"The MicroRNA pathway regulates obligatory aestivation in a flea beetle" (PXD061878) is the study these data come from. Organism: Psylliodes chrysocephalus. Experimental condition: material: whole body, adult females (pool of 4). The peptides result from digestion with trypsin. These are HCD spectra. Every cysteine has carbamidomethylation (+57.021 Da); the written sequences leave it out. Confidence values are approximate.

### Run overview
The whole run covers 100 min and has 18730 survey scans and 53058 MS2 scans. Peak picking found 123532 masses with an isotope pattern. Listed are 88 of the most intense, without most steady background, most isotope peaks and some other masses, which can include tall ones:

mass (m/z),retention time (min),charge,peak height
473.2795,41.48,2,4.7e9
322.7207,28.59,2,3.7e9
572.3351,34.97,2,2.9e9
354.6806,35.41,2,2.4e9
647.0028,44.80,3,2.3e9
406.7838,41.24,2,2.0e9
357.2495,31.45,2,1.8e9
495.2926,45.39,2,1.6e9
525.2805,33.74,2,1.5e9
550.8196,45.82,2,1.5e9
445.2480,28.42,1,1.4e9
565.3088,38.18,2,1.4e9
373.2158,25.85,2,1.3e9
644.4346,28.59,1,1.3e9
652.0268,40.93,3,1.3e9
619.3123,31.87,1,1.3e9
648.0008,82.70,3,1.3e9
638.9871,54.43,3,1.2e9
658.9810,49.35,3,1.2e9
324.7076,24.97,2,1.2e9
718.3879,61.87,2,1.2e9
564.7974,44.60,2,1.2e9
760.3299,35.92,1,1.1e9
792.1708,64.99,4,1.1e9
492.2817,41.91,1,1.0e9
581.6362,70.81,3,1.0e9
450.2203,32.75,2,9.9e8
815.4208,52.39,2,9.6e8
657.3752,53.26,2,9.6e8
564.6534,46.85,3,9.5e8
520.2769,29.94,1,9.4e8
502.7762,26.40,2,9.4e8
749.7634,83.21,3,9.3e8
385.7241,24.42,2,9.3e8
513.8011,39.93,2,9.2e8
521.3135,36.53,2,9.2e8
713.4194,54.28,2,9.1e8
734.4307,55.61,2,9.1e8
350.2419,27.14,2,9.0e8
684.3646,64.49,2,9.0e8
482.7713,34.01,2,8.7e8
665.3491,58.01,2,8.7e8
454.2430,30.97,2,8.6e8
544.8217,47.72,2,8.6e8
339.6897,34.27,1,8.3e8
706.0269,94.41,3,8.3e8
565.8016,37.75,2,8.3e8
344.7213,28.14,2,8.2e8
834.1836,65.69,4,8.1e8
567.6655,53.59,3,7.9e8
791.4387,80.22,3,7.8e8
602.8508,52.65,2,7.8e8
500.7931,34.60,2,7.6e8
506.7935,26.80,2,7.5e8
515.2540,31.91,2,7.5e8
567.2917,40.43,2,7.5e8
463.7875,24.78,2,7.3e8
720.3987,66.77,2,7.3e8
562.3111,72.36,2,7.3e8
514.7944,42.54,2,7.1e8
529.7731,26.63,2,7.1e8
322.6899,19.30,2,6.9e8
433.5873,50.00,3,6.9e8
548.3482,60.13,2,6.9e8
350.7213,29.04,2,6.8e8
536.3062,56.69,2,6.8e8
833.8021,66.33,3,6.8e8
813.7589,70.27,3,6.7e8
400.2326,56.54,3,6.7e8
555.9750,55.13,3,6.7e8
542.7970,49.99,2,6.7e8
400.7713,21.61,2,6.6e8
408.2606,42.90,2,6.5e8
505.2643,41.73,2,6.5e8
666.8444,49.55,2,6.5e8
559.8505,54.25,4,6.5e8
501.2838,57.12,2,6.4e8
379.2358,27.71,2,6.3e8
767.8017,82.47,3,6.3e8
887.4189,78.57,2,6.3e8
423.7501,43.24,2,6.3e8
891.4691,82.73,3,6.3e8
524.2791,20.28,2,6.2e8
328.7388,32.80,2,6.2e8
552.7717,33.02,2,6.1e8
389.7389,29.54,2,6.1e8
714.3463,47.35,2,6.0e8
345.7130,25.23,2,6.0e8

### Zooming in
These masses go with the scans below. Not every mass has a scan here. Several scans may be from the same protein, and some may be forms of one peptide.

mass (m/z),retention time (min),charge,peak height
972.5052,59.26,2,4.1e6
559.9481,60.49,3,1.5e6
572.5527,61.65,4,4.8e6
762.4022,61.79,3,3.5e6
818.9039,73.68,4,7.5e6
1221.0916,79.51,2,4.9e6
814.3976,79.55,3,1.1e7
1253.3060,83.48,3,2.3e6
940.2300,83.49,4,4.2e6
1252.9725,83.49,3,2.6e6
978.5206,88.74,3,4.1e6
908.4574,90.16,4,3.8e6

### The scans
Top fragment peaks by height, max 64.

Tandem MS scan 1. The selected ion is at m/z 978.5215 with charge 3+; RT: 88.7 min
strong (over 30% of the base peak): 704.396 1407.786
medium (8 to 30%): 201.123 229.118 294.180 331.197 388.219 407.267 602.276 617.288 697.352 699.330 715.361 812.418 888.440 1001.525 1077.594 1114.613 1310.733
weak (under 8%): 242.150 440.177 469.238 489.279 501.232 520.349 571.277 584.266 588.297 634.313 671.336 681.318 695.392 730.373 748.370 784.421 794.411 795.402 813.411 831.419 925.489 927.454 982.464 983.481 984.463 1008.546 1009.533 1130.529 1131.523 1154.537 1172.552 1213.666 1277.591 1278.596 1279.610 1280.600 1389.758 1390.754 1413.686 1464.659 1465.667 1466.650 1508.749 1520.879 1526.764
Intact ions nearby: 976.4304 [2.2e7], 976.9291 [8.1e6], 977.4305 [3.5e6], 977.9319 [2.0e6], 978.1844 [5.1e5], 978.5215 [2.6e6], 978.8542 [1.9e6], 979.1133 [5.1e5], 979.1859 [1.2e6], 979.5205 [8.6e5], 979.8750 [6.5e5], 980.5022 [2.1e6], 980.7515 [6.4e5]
What each peak is:
m/z 331.197: y3
m/z 617.288: y6
m/z 730.373: y7
m/z 831.419: y8
m/z 888.440: y9
m/z 1001.525: y10
m/z 1114.613: y11
m/z 1213.666: y12
m/z 1310.733: y13
m/z 1407.786: y14
m/z 704.396: y14^2
m/z 1520.879: y15
m/z 229.118: b2
m/z 501.232: b5
m/z 602.276: b6
m/z 715.361: b7
m/z 812.418: b8
m/z 984.463: b10
m/z 1172.552: b12
m/z 1413.686: b14
m/z 1526.764: b15
m/z 813.411: y8-18
m/z 1389.758: y14-18
m/z 1390.754: y14-17
m/z 695.392: y14-18^2
m/z 584.266: b6-18
m/z 697.352: b7-18
m/z 794.411: b8-18
m/z 1154.537: b12-18
m/z 1508.749: b15-18
m/z 201.123: a2
m/z 784.421: a8
m/z 242.150: int IQ
m/z 294.180: int PPV
m/z 407.267: int LPPV
m/z 520.349: int PPVLL
m/z 571.277: int PDGSTI
What it could be:
  DIGSQTLPDGSTIQLPPVLLGTLGNDPSK (prob. 99%)
From: Peptidase M20 dimerisation domain-containing protein (PSYICH_LOCUS504, A0A9P0CKF8)

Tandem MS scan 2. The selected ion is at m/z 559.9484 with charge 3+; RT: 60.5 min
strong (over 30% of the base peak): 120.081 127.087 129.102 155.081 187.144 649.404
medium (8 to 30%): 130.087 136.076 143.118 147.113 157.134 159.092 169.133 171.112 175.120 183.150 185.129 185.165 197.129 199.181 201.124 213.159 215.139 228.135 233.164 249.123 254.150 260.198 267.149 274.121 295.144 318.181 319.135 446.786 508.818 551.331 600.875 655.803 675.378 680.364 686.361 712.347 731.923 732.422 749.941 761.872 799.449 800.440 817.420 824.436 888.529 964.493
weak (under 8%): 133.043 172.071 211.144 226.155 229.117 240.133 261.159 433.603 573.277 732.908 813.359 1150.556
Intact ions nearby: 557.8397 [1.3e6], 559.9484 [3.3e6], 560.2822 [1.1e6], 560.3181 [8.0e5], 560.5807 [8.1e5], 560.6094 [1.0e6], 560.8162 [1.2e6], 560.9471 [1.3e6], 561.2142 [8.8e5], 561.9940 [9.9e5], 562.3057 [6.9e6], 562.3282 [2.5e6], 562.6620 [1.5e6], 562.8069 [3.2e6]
What each peak is:
m/z 147.113: y1
m/z 680.364: y6
m/z 817.420: y7
m/z 964.493: y8
m/z 1150.556: y9
m/z 655.803: y10^2
m/z 712.347: y11^2
m/z 761.872: y12^2
m/z 155.081: b2
m/z 254.150: b3
m/z 129.102: y1-18
m/z 130.087: y1-17
m/z 127.087: a2
m/z 226.155: a3
m/z 120.081: imm. F
m/z 133.043: imm. C(cam)
m/z 136.076: imm. Y
m/z 159.092: imm. W
What it could be:
  GPVLCWFHAIEGYK isolated at M+1 (prob. 99%)
From: Peptidase M20 dimerisation domain-containing protein (PSYICH_LOCUS504, A0A9P0CKF8)

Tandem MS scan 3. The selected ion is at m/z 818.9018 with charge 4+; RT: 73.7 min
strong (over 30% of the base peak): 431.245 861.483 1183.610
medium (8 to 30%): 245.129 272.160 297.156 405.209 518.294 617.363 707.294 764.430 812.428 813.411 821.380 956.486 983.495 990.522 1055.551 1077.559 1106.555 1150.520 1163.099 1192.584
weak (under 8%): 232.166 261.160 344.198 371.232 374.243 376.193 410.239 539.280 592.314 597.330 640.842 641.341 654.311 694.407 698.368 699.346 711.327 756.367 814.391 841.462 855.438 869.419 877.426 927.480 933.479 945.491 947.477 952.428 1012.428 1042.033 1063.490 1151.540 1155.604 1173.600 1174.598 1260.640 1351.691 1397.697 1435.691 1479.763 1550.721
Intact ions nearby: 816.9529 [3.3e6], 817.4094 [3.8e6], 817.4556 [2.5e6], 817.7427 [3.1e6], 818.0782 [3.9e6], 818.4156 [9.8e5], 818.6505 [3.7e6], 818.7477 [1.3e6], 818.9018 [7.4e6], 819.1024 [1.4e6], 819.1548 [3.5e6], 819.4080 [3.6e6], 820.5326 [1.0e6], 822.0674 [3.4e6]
What each peak is:
m/z 405.209: y3
m/z 518.294: y4
m/z 617.363: y5
m/z 764.430: y6
m/z 861.483: y7
m/z 431.245: y7^2
m/z 990.522: y8
m/z 1077.559: y9
m/z 539.280: y9^2
m/z 1192.584: y10
m/z 1435.691: y12
m/z 1550.721: y13
m/z 272.160: b3
m/z 371.232: b4
m/z 841.462: b8
m/z 956.486: b9
m/z 1055.551: b10
m/z 1183.610: b11
m/z 592.314: b11^2
m/z 640.842: b12^2
m/z 1351.691: b13
m/z 1479.763: b14
m/z 947.477: b18^2
m/z 952.428: y16-17^2
m/z 814.391: p-17^4
m/z 245.129: int PF
m/z 297.156: int QPA
m/z 344.198: int PFV
m/z 410.239: int PAQI
m/z 654.311: int PAQIED
m/z 641.341: b12^2 13C
What it could be:
  TVAVYGHLDVQPAQIEDGWDSEPFVLTER isolated at M+1 (prob. 99%)
From: Peptidase M20 dimerisation domain-containing protein (PSYICH_LOCUS504, A0A9P0CKF8)

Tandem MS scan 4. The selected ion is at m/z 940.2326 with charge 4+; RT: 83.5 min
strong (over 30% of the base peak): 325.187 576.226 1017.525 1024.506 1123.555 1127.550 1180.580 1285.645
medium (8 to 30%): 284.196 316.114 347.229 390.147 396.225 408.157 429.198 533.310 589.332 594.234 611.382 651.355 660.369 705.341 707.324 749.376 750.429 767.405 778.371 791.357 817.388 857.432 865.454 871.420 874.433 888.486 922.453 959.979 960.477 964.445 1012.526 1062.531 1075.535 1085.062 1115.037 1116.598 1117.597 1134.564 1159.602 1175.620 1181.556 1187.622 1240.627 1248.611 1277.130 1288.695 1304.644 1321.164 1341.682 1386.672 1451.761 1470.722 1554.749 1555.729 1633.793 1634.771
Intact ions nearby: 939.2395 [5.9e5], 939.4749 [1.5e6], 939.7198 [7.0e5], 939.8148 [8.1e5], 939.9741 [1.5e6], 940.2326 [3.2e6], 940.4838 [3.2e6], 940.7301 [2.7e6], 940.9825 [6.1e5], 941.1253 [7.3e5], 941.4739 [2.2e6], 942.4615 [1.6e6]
What each peak is:
m/z 651.355: y5
m/z 750.429: y6
m/z 865.454: y7
m/z 1012.526: y8
m/z 1127.550: y9
m/z 1240.627: y10
m/z 1341.682: y11
m/z 1470.722: y12
m/z 1633.793: y13
m/z 817.388: y13^2
m/z 959.979: y16^2
m/z 1024.506: y17^2
m/z 1123.555: y19^2
m/z 749.376: y19^3
m/z 1180.580: y20^2
m/z 1285.645: y22^2
m/z 857.432: y22^3
m/z 1321.164: y23^2
m/z 611.382: b6
m/z 888.486: b8
m/z 1017.525: b9
m/z 1116.598: b10
m/z 1187.622: b11
m/z 1115.037: y19-17^2
m/z 1277.130: y22-17^2
m/z 325.187: int PLN
m/z 396.225: int APLN
m/z 429.198: int PTET
m/z 960.477: y16^2 13C
m/z 1117.597: b10 13C
What it could be:
  ILVDGLYNEVAPLNPTETALYETIDFDVNAYRK isolated at M+1 (prob. 99%)
From: Peptidase M20 dimerisation domain-containing protein (PSYICH_LOCUS504, A0A9P0CKF8)

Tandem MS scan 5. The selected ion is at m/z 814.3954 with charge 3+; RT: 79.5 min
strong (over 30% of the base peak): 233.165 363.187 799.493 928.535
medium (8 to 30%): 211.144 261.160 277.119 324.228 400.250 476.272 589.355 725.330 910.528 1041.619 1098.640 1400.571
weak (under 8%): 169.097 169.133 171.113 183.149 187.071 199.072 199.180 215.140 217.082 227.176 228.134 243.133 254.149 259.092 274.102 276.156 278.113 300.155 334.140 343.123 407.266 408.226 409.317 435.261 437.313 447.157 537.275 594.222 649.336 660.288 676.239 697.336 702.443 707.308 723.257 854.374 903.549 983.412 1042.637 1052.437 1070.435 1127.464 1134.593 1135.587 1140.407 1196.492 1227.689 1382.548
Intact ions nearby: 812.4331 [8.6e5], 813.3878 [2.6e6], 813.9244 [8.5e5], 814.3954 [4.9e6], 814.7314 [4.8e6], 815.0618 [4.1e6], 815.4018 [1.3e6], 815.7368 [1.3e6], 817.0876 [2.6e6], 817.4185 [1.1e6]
What each peak is:
m/z 276.156: y2
m/z 363.187: y3
m/z 476.272: y4
m/z 589.355: y5
m/z 702.443: y6
m/z 799.493: y7
m/z 400.250: y7^2
m/z 928.535: y8
m/z 1041.619: y9
m/z 1098.640: y10
m/z 1227.689: y11
m/z 261.160: b2
m/z 408.226: b3
m/z 537.275: b4
m/z 725.330: b6
m/z 854.374: b7
m/z 983.412: b8
m/z 1070.435: b9
m/z 1127.464: b10
m/z 1400.571: b13
m/z 910.528: y8-18
m/z 1052.437: b9-18
m/z 1196.492: b11-18
m/z 1382.548: b13-18
m/z 233.165: a2
m/z 697.336: a6
m/z 171.113: int GL
m/z 183.149: int PL-28
m/z 187.071: int EG
m/z 199.072: int ES-18
m/z 199.180: int LL-28
m/z 211.144: int PL
m/z 215.140: int LE-28
m/z 217.082: int ES
m/z 227.176: int LL
m/z 243.133: int LE
m/z 259.092: int EE
m/z 274.102: int ESG
m/z 277.119: int FE
m/z 300.155: int EGL
m/z 324.228: int PLL
m/z 334.140: int FEG
m/z 437.313: int PLLI
m/z 447.157: int EGME
What it could be:
  FIFEGMEESGSEGLEPLLISEK (prob. 99%)
From: Peptidase M20 dimerisation domain-containing protein (PSYICH_LOCUS504, A0A9P0CKF8)

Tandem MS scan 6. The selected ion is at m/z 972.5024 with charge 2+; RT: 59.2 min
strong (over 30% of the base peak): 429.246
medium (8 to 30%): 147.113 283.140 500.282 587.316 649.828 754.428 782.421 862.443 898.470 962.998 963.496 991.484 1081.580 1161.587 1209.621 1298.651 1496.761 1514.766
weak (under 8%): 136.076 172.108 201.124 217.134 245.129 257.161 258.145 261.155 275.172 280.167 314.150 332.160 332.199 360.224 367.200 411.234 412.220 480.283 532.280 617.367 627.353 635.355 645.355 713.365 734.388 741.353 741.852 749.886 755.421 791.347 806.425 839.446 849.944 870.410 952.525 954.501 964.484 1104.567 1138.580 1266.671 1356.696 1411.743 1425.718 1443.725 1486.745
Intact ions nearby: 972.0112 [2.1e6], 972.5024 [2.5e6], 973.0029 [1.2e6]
What each peak is:
m/z 147.113: y1
m/z 275.172: y2
m/z 429.246: y4
m/z 500.282: y5
m/z 587.316: y6
m/z 734.388: y7
m/z 862.443: y9
m/z 991.484: y10
m/z 1104.567: y11
m/z 1161.587: y12
m/z 1298.651: y13
m/z 649.828: y13^2
m/z 1411.743: y14
m/z 749.886: y15^2
m/z 849.944: y17^2
m/z 898.470: y18^2
m/z 245.129: b2
m/z 332.160: b3
m/z 532.280: b5
m/z 645.355: b6
m/z 782.421: b7
m/z 839.446: b8
m/z 952.525: b9
m/z 1081.580: b10
m/z 1138.580: b11
m/z 1209.621: b12
m/z 1356.696: b13
m/z 1443.725: b14
m/z 1514.766: b15
m/z 257.161: y2-18
m/z 258.145: y2-17
m/z 411.234: y4-18
m/z 412.220: y4-17
m/z 314.150: b3-18
m/z 627.353: b6-18
m/z 1425.718: b14-18
m/z 713.365: b14-18^2
m/z 1496.761: b15-18
m/z 217.134: a2
m/z 617.367: a6
m/z 754.428: a7
m/z 962.998: p-18^2
m/z 963.496: p-17^2
m/z 201.124: int SL
m/z 283.140: int PGQ
m/z 635.355: int PSLSLH
What it could be:
  FPSLSLHGIEGAFSAPGQK isolated at M+1 (prob. 99%)
From: Peptidase M20 dimerisation domain-containing protein (PSYICH_LOCUS504, A0A9P0CKF8)

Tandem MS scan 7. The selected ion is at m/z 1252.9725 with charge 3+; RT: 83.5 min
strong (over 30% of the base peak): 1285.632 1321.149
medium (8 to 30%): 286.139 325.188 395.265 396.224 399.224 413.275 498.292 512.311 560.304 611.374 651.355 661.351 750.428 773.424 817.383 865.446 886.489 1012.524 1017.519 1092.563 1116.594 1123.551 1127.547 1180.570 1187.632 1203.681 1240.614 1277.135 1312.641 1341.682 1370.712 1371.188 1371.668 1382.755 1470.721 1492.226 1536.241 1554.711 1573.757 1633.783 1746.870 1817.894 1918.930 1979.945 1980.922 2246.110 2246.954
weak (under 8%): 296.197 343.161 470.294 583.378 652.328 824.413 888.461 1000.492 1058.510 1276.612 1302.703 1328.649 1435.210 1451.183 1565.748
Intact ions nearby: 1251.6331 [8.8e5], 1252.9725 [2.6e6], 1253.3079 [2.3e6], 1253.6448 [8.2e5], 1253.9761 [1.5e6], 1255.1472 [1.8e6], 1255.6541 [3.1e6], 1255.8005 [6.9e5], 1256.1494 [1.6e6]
What each peak is:
m/z 651.355: y5
m/z 750.428: y6
m/z 865.446: y7
m/z 1012.524: y8
m/z 1127.547: y9
m/z 1240.614: y10
m/z 1341.682: y11
m/z 1470.721: y12
m/z 1633.783: y13
m/z 817.383: y13^2
m/z 1746.870: y14
m/z 1817.894: y15
m/z 1918.930: y16
m/z 2246.110: y19
m/z 1123.551: y19^2
m/z 1180.570: y20^2
m/z 1285.632: y22^2
m/z 1321.149: y23^2
m/z 1370.712: y24^2
m/z 1435.210: y25^2
m/z 1492.226: y26^2
m/z 1573.757: y27^2
m/z 498.292: b5
m/z 611.374: b6
m/z 1017.519: b9
m/z 1116.594: b10
m/z 1187.632: b11
m/z 1276.612: y22-18^2
m/z 1277.135: y22-17^2
m/z 1312.641: y23-17^2
m/z 1000.492: b9-17
m/z 470.294: a5
m/z 583.378: a6
m/z 286.139: int DGL
m/z 325.188: int PLN
m/z 343.161: int NEV
m/z 396.224: int APLN
m/z 652.328: int PLNPTE
What it could be:
  ILVDGLYNEVAPLNPTETALYETIDFDVNAYRK (prob. 99%)
From: Peptidase M20 dimerisation domain-containing protein (PSYICH_LOCUS504, A0A9P0CKF8)

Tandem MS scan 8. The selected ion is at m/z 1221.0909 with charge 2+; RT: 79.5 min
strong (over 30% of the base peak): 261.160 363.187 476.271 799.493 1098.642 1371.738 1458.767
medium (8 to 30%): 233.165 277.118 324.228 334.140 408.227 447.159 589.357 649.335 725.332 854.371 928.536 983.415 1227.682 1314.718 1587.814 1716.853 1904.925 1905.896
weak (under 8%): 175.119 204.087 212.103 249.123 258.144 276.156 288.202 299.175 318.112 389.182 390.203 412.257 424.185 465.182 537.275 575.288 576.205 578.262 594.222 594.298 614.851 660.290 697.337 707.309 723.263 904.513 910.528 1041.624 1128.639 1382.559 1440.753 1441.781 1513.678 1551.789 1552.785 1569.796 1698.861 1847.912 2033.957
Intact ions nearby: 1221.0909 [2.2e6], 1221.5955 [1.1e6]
Same neutral mass as scan 5, at another charge and at about the same time. Shared peaks include scan 5's y3, y4, y5, y7, y8, y9, y10 and y11.
What each peak is:
m/z 276.156: y2
m/z 363.187: y3
m/z 476.271: y4
m/z 589.357: y5
m/z 799.493: y7
m/z 928.536: y8
m/z 1041.624: y9
m/z 1098.642: y10
m/z 1227.682: y11
m/z 1314.718: y12
m/z 1371.738: y13
m/z 1458.767: y14
m/z 1587.814: y15
m/z 1716.853: y16
m/z 1847.912: y17
m/z 1904.925: y18
m/z 2033.957: y19
m/z 261.160: b2
m/z 408.227: b3
m/z 537.275: b4
m/z 594.298: b5
m/z 725.332: b6
m/z 854.371: b7
m/z 983.415: b8
m/z 258.144: y2-18
m/z 910.528: y8-18
m/z 1440.753: y14-18
m/z 1569.796: y15-18
m/z 1698.861: y16-18
m/z 1382.559: b13-18
m/z 233.165: a2
m/z 697.337: a6
m/z 249.123: int FE-28
m/z 277.118: int FE
m/z 318.112: int EGM
m/z 324.228: int PLL
m/z 334.140: int FEG
m/z 390.203: int IFE
m/z 465.182: int FEGM
What it could be:
  FIFEGMEESGSEGLEPLLISEK (prob. 99%)
From: Peptidase M20 dimerisation domain-containing protein (PSYICH_LOCUS504, A0A9P0CKF8)

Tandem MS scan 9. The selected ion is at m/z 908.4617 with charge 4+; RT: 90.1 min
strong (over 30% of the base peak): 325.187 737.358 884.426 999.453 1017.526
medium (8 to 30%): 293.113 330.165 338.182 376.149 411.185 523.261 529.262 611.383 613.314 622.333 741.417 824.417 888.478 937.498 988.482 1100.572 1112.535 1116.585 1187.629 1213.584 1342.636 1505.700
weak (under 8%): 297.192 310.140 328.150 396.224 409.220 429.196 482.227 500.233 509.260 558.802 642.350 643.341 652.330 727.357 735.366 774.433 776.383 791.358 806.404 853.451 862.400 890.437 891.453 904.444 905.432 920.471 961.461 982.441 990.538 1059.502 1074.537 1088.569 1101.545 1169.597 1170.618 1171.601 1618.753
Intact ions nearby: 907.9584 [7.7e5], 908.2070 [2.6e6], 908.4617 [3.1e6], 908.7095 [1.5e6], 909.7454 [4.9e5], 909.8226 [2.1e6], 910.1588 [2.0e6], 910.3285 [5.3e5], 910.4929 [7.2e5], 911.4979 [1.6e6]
What each peak is:
m/z 338.182: y2
m/z 409.220: y3
m/z 523.261: y4
m/z 622.333: y5
m/z 737.358: y6
m/z 884.426: y7
m/z 999.453: y8
m/z 500.233: y8^2
m/z 1112.535: y9
m/z 1213.584: y10
m/z 1342.636: y11
m/z 1505.700: y12
m/z 1618.753: y13
m/z 1059.502: y18^2
m/z 611.383: b6
m/z 774.433: b7
m/z 888.478: b8
m/z 1017.526: b9
m/z 1116.585: b10
m/z 1187.629: b11
m/z 982.441: y8-17
m/z 1170.618: b11-17
m/z 293.113: int YE
m/z 310.140: int PTE-18
m/z 325.187: int PLN
m/z 328.150: int PTE
m/z 330.165: int TID
m/z 396.224: int APLN
m/z 429.196: int PTET
m/z 652.330: int PLNPTE
What it could be:
  ILVDGLYNEVAPLNPTETALYETIDFDVNAYR isolated at M+2 (prob. 95%)
  ILVDGLYNEVAPLN[Deamidated]PTETALYETIDFDVNAYR isolated at M+1 (prob. 5%)
Either deamidation, or the instrument picked a heavier isotope.
From: Peptidase M20 dimerisation domain-containing protein (PSYICH_LOCUS504, A0A9P0CKF8)

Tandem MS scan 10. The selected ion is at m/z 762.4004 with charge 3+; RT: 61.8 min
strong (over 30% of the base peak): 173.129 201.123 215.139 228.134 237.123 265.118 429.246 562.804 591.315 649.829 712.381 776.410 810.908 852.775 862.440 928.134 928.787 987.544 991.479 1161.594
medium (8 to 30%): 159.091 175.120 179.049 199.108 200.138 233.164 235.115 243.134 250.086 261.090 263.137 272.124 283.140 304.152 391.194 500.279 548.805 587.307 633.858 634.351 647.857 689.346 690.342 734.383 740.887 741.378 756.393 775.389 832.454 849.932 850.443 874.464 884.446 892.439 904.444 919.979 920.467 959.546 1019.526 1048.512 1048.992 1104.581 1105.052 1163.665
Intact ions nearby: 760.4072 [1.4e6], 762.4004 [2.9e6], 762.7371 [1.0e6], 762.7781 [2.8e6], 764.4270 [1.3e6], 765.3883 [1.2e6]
What each peak is:
m/z 429.246: y4
m/z 500.279: y5
m/z 734.383: y7
m/z 862.440: y9
m/z 991.479: y10
m/z 1104.581: y11
m/z 1161.594: y12
m/z 649.829: y13^2
m/z 587.307: b4
m/z 874.464: b7
m/z 987.544: b8
m/z 562.804: b9^2
m/z 591.315: b10^2
m/z 647.857: b11^2
m/z 712.381: b12^2
m/z 740.887: b13^2
m/z 776.410: b14^2
m/z 849.932: b15^2
m/z 741.378: y15-17^2
m/z 884.446: b16-18^2
m/z 919.979: b17-18^2
m/z 920.467: b17-17^2
m/z 959.546: a8
m/z 756.393: p-18^3
m/z 173.129: int SL-28
m/z 201.123: int SL
m/z 215.139: int IE-28
m/z 243.134: int IE
m/z 283.140: int PGQ
m/z 159.091: imm. W
What it could be:
  WRFPSLSLHGIEGAFSAPGQK (prob. 99%)
From: Peptidase M20 dimerisation domain-containing protein (PSYICH_LOCUS504, A0A9P0CKF8)

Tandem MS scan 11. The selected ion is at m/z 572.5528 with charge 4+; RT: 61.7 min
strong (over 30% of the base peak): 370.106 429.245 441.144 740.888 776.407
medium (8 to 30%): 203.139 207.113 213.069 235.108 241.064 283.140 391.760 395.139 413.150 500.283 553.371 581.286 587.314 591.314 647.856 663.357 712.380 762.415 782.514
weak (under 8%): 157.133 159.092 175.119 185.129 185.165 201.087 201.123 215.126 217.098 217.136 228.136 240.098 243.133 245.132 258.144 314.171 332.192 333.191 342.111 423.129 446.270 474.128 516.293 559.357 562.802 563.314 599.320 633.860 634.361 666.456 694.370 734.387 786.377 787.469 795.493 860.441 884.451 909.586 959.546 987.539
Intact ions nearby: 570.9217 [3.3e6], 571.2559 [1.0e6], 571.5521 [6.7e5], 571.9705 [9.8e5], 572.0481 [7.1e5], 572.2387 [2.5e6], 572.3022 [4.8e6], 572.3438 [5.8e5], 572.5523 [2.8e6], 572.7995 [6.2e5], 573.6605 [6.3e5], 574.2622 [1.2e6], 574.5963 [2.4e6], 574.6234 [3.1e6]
What each peak is:
m/z 332.192: y3
m/z 429.245: y4
m/z 215.126: y4^2
m/z 500.283: y5
m/z 734.387: y7
m/z 599.320: y18^3
m/z 587.314: b4
m/z 987.539: b8
m/z 562.802: b9^2
m/z 591.314: b10^2
m/z 647.856: b11^2
m/z 712.380: b12^2
m/z 740.888: b13^2
m/z 776.407: b14^2
m/z 258.144: y2-17
m/z 884.451: b16-18^2
m/z 959.546: a8
m/z 283.140: int PGQ
m/z 159.092: imm. W
What it could be:
  WRFPSLSLHGIEGAFSAPGQK isolated at M+2 (prob. 99%)
From: Peptidase M20 dimerisation domain-containing protein (PSYICH_LOCUS504, A0A9P0CKF8)

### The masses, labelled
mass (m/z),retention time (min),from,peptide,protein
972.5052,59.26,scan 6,FPSLSLHGIEGAFSAPGQK isolated at M+1,Peptidase M20 dimerisation domain-containing protein (A0A9P0CKF8)
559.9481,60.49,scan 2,GPVLCWFHAIEGYK isolated at M+1,Peptidase M20 dimerisation domain-containing protein (A0A9P0CKF8)
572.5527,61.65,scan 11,WRFPSLSLHGIEGAFSAPGQK isolated at M+2,Peptidase M20 dimerisation domain-containing protein (A0A9P0CKF8)
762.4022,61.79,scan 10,WRFPSLSLHGIEGAFSAPGQK,Peptidase M20 dimerisation domain-containing protein (A0A9P0CKF8)
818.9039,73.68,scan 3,TVAVYGHLDVQPAQIEDGWDSEPFVLTER isolated at M+1,Peptidase M20 dimerisation domain-containing protein (A0A9P0CKF8)
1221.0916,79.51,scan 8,FIFEGMEESGSEGLEPLLISEK,Peptidase M20 dimerisation domain-containing protein (A0A9P0CKF8)
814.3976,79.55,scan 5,FIFEGMEESGSEGLEPLLISEK,Peptidase M20 dimerisation domain-containing protein (A0A9P0CKF8)
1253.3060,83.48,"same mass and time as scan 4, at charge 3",ILVDGLYNEVAPLNPTETALYETIDFDVNAYRK isolated at M+1,Peptidase M20 dimerisation domain-containing protein (A0A9P0CKF8)
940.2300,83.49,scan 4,ILVDGLYNEVAPLNPTETALYETIDFDVNAYRK isolated at M+1,Peptidase M20 dimerisation domain-containing protein (A0A9P0CKF8)
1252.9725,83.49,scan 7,ILVDGLYNEVAPLNPTETALYETIDFDVNAYRK,Peptidase M20 dimerisation domain-containing protein (A0A9P0CKF8)
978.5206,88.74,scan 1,DIGSQTLPDGSTIQLPPVLLGTLGNDPSK,Peptidase M20 dimerisation domain-containing protein (A0A9P0CKF8)
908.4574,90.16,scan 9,ILVDGLYNEVAPLNPTETALYETIDFDVNAYR isolated at M+2,Peptidase M20 dimerisation domain-containing protein (A0A9P0CKF8)

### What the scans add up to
- Scans 1, 2, 3, 4, 5, 6, 7, 8, 9, 10 and 11: 8 peptides of Peptidase M20 dimerisation domain-containing protein (PSYICH_LOCUS504, A0A9P0CKF8). These scans cover residues 66-94, 96-124, 138-151, 163-184, 260-292 and 313-333 of its 477 residues.